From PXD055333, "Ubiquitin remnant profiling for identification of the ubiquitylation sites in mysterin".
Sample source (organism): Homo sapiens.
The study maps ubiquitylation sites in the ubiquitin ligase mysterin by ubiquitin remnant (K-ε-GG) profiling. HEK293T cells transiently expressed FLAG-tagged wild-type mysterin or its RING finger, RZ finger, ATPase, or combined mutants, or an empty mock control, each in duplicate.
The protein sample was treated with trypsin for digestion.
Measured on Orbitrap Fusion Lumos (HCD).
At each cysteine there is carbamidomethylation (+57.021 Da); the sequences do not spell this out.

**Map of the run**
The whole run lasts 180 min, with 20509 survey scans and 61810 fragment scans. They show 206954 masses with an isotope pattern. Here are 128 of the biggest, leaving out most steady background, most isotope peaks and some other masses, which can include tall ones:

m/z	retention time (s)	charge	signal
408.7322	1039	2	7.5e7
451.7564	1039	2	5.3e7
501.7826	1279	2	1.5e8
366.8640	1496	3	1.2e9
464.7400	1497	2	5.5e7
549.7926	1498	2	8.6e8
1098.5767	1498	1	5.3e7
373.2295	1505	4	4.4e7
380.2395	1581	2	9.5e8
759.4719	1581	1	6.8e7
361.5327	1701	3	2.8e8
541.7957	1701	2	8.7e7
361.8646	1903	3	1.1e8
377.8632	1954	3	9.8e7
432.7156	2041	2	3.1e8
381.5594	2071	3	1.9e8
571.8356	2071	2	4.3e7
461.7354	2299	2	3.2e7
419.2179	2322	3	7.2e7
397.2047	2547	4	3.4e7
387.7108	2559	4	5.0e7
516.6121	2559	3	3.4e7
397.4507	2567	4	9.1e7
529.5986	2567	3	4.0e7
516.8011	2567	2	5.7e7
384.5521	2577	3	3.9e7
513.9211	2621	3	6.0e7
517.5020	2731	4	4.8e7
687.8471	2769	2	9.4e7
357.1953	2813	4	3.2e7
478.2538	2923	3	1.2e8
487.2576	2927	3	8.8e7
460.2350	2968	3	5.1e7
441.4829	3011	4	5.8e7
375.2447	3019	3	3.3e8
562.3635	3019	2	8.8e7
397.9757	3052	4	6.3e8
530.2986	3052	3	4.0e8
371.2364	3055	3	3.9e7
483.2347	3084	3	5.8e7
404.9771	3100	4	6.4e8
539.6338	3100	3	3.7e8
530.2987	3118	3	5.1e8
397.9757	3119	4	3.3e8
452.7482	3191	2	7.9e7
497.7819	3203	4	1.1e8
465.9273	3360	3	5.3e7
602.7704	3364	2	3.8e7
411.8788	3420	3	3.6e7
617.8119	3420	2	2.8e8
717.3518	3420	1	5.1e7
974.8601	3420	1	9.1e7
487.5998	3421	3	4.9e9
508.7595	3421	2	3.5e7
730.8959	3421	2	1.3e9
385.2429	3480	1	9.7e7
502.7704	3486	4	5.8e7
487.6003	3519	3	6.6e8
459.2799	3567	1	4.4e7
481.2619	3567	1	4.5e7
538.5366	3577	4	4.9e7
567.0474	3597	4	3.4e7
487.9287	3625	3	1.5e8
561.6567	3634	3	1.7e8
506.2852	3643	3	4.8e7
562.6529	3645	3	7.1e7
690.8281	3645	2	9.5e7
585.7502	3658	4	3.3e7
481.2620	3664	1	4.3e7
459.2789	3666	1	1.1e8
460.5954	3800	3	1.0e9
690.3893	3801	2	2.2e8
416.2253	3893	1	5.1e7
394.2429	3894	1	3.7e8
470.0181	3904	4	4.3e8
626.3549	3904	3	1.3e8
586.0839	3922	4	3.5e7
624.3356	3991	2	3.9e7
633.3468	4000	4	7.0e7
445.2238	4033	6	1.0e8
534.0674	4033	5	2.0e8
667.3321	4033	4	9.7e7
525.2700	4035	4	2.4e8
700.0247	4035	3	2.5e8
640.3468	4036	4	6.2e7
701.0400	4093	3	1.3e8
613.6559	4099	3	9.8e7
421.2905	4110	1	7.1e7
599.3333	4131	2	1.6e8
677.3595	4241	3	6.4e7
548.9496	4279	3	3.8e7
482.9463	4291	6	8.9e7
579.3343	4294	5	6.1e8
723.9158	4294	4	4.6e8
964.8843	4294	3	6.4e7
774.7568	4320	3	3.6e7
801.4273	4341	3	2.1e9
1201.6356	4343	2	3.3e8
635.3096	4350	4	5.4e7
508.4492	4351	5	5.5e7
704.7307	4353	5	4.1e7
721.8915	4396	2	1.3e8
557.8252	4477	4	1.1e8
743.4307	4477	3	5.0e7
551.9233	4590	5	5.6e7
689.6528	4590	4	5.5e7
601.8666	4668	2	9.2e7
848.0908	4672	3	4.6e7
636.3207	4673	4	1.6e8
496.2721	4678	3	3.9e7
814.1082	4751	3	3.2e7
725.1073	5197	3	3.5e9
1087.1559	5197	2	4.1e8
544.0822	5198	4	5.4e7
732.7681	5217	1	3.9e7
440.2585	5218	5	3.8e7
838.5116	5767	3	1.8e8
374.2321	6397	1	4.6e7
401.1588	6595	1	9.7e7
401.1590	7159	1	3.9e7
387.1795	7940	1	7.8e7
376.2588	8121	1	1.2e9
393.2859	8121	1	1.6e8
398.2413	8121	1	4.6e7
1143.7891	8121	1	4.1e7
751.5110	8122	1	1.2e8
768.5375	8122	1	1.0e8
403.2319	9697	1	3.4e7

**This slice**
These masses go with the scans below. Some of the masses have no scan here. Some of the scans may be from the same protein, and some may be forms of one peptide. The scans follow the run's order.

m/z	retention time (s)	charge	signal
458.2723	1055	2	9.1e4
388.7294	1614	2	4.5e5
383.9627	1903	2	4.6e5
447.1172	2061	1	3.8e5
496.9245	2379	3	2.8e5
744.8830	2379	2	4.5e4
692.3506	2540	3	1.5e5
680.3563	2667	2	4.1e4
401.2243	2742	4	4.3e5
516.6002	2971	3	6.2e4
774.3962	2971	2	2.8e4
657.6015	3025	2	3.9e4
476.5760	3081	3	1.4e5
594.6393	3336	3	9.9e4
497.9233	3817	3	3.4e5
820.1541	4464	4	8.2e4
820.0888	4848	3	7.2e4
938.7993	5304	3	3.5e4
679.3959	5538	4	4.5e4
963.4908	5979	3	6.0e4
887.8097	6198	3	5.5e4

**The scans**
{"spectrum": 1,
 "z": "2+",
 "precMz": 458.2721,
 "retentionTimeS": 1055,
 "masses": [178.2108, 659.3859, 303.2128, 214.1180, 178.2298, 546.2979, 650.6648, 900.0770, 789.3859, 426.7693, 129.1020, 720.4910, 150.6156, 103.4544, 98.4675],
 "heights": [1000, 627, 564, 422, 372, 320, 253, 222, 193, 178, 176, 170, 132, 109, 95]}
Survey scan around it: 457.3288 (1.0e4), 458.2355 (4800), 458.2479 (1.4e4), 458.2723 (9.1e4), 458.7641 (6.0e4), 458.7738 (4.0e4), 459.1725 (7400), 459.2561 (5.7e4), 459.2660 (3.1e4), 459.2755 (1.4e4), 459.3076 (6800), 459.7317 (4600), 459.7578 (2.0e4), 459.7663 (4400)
Assigned peaks:
ion	m/z
y2	303.2128
y4	546.2979
y5	659.3859
Proposed peptides:
  KQLQDKR (strong)
From: Guanine nucleotide-binding protein-like 1 (GNL1, P36915)

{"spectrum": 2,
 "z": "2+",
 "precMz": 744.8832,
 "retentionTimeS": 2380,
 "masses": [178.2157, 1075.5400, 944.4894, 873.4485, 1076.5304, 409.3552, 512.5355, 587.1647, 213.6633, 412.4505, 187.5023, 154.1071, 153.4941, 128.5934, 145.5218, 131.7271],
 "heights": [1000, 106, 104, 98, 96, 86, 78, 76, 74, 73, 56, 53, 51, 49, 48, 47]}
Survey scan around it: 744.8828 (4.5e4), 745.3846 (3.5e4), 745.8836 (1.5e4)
Assigned peaks:
ion	m/z
y7	873.4485
y8	944.4894
y9	1075.5400
Proposed peptides:
  VTAAAMAGNK[GG]STPR (weak)
From: Nucleoprotein TPR (TPR, P12270), if the peptide is right

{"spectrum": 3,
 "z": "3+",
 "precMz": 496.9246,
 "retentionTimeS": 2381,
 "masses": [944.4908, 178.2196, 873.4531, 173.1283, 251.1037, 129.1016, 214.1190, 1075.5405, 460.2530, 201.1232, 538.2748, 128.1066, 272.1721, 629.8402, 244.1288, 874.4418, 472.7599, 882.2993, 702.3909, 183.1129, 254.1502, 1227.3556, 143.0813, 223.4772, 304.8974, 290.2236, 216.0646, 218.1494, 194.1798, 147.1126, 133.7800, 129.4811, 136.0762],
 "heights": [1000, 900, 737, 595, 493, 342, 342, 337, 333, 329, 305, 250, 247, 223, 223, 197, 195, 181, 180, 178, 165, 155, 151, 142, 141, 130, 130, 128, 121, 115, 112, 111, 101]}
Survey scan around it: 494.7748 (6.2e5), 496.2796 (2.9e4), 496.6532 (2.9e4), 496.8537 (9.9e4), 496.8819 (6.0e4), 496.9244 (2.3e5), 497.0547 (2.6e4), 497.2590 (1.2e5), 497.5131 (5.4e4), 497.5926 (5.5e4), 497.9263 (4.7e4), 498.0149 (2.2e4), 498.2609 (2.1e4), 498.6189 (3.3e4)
Assigned peaks:
ion	m/z
y2	272.1721
y4	460.2530
y5	702.3909
y7	873.4531
y8	944.4908
y9	1075.5405
y9^2	538.2748
b2	201.1232
b2-18	183.1129
b3-18	254.1502
a2	173.1283
AA internal	143.0813
AAA internal	214.1190
TAA internal	244.1288
Proposed peptides:
  VTAAAMAGNK[GG]STPR (very strong)
From: Nucleoprotein TPR (TPR, P12270)

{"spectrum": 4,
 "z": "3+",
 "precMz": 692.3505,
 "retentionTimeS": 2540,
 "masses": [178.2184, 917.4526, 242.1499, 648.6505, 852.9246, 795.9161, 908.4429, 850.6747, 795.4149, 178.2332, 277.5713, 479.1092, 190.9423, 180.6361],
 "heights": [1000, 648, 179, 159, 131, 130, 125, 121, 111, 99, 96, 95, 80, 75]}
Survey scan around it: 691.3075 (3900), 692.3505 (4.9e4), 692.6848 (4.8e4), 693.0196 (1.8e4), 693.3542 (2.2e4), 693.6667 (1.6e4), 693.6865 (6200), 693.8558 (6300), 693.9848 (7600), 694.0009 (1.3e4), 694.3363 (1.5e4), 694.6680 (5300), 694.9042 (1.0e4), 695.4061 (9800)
Assigned peaks:
ion	m/z
y13^2	795.4149
y14^2	852.9246
y15^2	917.4526
b2	242.1499
y15-18^2	908.4429
y13^2 13C	795.9161
Proposed peptides:
  LQEDTDK[GG]ANKQSSVLER (very weak)
  LQEDTDKANK[GG]QSSVLER (very weak)
From: Nucleoprotein TPR (TPR, P12270), if the peptide is right

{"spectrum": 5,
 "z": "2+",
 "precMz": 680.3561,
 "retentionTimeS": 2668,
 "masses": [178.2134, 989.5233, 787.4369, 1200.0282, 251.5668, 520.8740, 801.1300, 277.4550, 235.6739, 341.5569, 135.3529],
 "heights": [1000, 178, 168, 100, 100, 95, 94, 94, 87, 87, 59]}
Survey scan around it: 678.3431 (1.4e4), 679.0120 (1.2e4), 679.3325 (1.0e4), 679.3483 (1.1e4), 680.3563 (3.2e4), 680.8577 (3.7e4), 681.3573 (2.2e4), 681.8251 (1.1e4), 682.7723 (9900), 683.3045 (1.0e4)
Assigned peaks:
ion	m/z
y5	787.4369
y7	989.5233
Proposed peptides:
  LEQAMK[GG]EIQR (weak)
From: Nucleoprotein TPR (TPR, P12270), if the peptide is right

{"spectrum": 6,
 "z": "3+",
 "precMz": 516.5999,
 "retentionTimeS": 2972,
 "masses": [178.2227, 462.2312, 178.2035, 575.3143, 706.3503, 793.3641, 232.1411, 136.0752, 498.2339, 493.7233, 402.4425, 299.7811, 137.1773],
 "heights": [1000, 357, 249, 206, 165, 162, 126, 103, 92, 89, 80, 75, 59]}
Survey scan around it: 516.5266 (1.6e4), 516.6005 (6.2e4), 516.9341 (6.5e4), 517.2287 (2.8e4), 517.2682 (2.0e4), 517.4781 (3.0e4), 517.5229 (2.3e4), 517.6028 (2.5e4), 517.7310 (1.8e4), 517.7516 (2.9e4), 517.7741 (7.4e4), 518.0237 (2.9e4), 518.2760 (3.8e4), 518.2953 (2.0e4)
Assigned peaks:
ion	m/z
y2	232.1411
y4	462.2312
y5	575.3143
y6	706.3503
Proposed peptides:
  AEK[GG]IASQMITEGR (strong)
From: COP9 signalosome complex subunit 4 (COPS4, Q9BT78)

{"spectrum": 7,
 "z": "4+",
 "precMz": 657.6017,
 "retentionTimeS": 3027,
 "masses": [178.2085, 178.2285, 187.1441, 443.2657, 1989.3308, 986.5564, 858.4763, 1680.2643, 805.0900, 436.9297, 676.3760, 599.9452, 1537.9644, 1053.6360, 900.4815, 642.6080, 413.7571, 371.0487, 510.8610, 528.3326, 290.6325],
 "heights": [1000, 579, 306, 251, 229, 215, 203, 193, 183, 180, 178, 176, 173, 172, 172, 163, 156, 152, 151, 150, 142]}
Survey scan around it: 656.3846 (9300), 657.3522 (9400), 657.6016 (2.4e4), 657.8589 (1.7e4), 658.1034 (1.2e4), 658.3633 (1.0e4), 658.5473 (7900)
Assigned peaks: no ion series assigned
Proposed peptides: unknown

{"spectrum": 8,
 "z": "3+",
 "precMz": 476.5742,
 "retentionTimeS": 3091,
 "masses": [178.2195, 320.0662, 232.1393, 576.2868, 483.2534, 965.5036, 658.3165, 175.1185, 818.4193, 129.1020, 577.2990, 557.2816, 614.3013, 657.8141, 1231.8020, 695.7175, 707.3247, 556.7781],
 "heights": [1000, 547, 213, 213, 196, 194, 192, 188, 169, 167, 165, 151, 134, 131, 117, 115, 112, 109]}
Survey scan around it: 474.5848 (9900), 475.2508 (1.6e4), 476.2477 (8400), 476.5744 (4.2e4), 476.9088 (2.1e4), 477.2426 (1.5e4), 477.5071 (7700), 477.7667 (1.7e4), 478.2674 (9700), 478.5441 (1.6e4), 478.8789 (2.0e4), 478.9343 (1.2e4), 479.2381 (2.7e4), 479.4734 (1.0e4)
Assigned peaks:
ion	m/z
y1	175.1185
y4	576.2868
y5	818.4193
y6	965.5036
y6^2	483.2534
y7^2	556.7781
y8^2	614.3013
y9^2	657.8141
y7^2 13C	557.2816
y9^2 13C	658.3165
Proposed peptides:
  LSDFFK[GG]THYR (very strong)
From: FACT complex subunit SSRP1 (SSRP1, Q08945)

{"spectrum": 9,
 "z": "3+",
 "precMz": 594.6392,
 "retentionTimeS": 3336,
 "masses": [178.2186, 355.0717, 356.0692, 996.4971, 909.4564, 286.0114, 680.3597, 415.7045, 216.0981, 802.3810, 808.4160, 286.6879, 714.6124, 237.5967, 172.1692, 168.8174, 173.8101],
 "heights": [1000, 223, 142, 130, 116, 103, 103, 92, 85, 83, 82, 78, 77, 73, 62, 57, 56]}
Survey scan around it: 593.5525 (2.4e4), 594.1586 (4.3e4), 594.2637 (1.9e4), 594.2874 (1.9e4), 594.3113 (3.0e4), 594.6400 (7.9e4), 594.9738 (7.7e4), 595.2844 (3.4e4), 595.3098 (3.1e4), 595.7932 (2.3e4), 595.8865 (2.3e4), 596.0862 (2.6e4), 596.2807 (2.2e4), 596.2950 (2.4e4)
Assigned peaks:
ion	m/z
y6	680.3597
y7	808.4160
y8	909.4564
y9	996.4971
b2	216.0981
Proposed peptides:
  SQNTK[GG]ISTQLDFASK (strong)
From: Nucleoprotein TPR (TPR, P12270)

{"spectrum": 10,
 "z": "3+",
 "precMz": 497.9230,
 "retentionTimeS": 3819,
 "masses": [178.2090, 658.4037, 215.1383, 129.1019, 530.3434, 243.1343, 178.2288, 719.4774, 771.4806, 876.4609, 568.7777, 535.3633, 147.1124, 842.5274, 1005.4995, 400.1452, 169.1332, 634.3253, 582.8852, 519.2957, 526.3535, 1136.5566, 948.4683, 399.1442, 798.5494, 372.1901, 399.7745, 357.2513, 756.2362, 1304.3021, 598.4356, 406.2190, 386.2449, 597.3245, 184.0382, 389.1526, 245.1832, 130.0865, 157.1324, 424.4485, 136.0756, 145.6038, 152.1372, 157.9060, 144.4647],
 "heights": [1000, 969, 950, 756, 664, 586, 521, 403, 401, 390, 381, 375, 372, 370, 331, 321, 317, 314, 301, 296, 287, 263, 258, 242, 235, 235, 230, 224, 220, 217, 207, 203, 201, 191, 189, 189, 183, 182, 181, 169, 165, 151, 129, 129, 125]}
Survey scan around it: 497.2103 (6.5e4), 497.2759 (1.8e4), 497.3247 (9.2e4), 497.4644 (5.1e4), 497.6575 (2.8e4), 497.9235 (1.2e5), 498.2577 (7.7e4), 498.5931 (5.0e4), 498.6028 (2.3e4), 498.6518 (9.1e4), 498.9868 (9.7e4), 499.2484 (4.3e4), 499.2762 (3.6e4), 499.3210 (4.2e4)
Assigned peaks:
ion	m/z
y1	147.1124
y3	406.2190
y4	519.2957
y5	634.3253
y6	876.4609
y7	1005.4995
y8	1136.5566
y8^2	568.7777
b2	243.1343
y1-18	129.1019
y1-17	130.0865
a2	215.1383
DLC internal	389.1526
Proposed peptides:
  LELMEK[GG]DLCVK (very strong)
From: FACT complex subunit SSRP1 (SSRP1, Q08945)

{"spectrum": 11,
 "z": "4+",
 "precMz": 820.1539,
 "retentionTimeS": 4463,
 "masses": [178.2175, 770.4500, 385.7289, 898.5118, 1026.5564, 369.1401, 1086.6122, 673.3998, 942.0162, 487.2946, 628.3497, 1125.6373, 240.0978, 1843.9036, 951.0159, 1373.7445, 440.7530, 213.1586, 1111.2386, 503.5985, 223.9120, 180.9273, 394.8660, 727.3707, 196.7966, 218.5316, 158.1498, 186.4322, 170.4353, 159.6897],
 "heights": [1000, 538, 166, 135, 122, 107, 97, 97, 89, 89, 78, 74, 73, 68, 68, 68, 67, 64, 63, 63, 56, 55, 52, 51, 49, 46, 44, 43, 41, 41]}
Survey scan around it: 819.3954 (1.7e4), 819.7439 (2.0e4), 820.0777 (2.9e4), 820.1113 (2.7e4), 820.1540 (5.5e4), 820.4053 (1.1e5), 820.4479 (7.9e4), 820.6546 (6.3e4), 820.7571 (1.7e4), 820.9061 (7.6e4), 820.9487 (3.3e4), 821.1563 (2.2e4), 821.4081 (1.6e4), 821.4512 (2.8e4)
Assigned peaks:
ion	m/z
y4	487.2946
y6	673.3998
y7	770.4500
y7^2	385.7289
y8	898.5118
y9	1026.5564
y10	1125.6373
y8-18^2	440.7530
y15-17^2	942.0162
b2-18	240.0978
b3-18	369.1401
Proposed peptides:
  EQEMQECTTQIQYLK[GG]QVQQPSVAQLR (weak)
From: Pre-mRNA-splicing regulator WTAP (WTAP, Q15007), if the peptide is right

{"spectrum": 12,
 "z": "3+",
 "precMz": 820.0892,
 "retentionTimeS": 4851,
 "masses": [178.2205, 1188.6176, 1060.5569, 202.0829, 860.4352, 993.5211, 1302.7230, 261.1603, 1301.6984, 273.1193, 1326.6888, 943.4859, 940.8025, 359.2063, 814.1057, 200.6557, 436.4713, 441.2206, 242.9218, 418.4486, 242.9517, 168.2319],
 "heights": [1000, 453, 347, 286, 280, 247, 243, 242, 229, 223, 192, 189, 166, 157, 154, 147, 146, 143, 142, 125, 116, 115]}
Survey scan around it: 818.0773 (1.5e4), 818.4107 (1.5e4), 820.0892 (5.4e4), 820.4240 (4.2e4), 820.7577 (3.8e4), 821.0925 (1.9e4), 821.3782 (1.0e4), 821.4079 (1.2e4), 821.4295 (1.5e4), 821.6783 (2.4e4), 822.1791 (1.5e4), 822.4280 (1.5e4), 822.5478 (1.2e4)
Assigned peaks:
ion	m/z
y2	261.1603
y6	860.4352
y8	1060.5569
y9	1188.6176
y10	1301.6984
y16^2	993.5211
b2	202.0829
b3	273.1193
Proposed peptides:
  SNASLTNNQNLIQSLK[GG]EDLNK (strong)
From: Nucleoprotein TPR (TPR, P12270)

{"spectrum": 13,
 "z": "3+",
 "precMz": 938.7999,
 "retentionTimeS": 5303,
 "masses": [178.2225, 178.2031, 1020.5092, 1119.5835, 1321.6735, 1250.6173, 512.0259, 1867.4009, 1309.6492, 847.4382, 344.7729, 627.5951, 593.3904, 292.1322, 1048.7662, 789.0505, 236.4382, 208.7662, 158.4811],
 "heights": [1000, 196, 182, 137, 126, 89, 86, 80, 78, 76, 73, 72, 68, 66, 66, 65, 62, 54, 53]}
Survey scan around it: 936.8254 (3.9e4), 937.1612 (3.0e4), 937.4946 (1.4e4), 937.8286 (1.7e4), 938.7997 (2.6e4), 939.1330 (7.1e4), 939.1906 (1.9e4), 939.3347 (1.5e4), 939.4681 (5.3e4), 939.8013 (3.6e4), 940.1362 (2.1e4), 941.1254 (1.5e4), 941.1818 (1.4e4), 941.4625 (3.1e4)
Assigned peaks:
ion	m/z
y9	1020.5092
y10	1119.5835
y11	1250.6173
y12	1321.6735
Proposed peptides:
  LK[GG]TSTSNVEQYQAMVTSLEESLNK (weak)
From: Nucleoprotein TPR (TPR, P12270), if the peptide is right

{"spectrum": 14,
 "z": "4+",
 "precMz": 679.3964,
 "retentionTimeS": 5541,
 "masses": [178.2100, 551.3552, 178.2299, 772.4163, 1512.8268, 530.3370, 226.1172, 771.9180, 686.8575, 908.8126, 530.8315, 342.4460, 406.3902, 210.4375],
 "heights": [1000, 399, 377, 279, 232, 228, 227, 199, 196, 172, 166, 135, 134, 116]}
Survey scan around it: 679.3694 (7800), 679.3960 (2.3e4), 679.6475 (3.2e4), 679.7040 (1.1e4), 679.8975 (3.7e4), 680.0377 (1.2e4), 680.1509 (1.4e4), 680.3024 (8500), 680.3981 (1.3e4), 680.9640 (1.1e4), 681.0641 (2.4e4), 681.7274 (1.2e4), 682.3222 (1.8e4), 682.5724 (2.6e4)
Assigned peaks:
ion	m/z
y5	551.3552
y10^2	530.3370
b11^2	686.8575
b13^2	771.9180
b13^2 13C	772.4163
Proposed peptides:
  SLK[GG]RPLEATFDLGIPQAVLPPLPK (weak)
From: Muscleblind-like protein 1 (MBNL1, Q9NR56), if the peptide is right

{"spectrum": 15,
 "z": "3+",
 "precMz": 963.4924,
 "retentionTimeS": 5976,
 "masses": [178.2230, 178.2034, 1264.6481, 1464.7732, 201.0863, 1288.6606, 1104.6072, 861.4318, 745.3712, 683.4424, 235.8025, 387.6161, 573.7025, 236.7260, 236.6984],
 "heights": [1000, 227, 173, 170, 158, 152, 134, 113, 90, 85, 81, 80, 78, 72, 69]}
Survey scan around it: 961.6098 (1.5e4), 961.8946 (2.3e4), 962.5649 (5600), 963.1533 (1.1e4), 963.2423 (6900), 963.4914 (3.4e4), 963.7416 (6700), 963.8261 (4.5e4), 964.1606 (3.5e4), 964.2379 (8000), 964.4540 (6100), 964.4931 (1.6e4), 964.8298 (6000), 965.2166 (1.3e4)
Assigned peaks:
ion	m/z
y9	1104.6072
y10	1264.6481
y12	1464.7732
b2	201.0863
Proposed peptides:
  EALPTWDK[GG]QIQSLCFQVNNLLEK (weak)
From: COP9 signalosome complex subunit 4 (COPS4, Q9BT78), if the peptide is right

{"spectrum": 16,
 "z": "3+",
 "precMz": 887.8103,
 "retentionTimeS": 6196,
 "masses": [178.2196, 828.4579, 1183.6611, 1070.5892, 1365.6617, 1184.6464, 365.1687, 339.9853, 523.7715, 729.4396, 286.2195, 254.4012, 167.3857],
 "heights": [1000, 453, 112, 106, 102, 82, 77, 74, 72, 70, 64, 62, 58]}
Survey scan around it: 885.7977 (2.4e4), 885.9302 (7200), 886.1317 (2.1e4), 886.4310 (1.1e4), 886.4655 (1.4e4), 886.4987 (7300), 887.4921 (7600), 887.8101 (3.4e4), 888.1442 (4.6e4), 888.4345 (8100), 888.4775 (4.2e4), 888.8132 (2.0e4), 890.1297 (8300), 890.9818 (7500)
Assigned peaks:
ion	m/z
y7	828.4579
y9	1070.5892
y10	1183.6611
b12	1365.6617
b21-18^2	1184.6464
Proposed peptides:
  LYNNITFEELGALLEIPAAK[GG]AEK (weak)
From: COP9 signalosome complex subunit 4 (COPS4, Q9BT78), if the peptide is right

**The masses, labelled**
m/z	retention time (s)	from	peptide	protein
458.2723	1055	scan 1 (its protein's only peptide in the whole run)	KQLQDKR	GNL1 (rests on one peptide)
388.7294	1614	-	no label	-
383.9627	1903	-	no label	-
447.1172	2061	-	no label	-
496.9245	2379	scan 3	VTAAAMAGNK[GG]STPR	TPR
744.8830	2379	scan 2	VTAAAMAGNK[GG]STPR (uncertain)	TPR, if the peptide is right
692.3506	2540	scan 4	LQEDTDK[GG]ANKQSSVLER (only a guess)	TPR, if the peptide is right
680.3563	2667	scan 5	LEQAMK[GG]EIQR (uncertain)	TPR, if the peptide is right
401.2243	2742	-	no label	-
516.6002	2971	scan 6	AEK[GG]IASQMITEGR	COPS4
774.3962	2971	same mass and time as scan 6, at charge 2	AEK[GG]IASQMITEGR	COPS4
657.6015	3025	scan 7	no label	-
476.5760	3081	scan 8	LSDFFK[GG]THYR	SSRP1
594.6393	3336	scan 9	SQNTK[GG]ISTQLDFASK	TPR
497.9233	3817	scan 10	LELMEK[GG]DLCVK	SSRP1
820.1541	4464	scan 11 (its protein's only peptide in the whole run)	EQEMQECTTQIQYLK[GG]QVQQPSVAQLR (uncertain)	WTAP, if the peptide is right (rests on one peptide)
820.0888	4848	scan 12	SNASLTNNQNLIQSLK[GG]EDLNK	TPR
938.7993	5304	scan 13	LK[GG]TSTSNVEQYQAMVTSLEESLNK (uncertain)	TPR, if the peptide is right
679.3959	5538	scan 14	SLK[GG]RPLEATFDLGIPQAVLPPLPK (uncertain)	MBNL1, if the peptide is right
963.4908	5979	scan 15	EALPTWDK[GG]QIQSLCFQVNNLLEK (uncertain)	COPS4, if the peptide is right
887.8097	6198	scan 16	LYNNITFEELGALLEIPAAK[GG]AEK (uncertain)	COPS4, if the peptide is right

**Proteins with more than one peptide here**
- Scans 3, 9 and 12: 3 peptides of Nucleoprotein TPR (TPR, P12270). These scans cover residues 709-723, 1385-1405 and 1681-1694 of its 2363 residues. Scans 2, 4, 5 and 13 may belong here too.
- Scans 8 and 10: 2 peptides of FACT complex subunit SSRP1 (SSRP1, Q08945). These scans cover residues 85-105 of its 709 residues.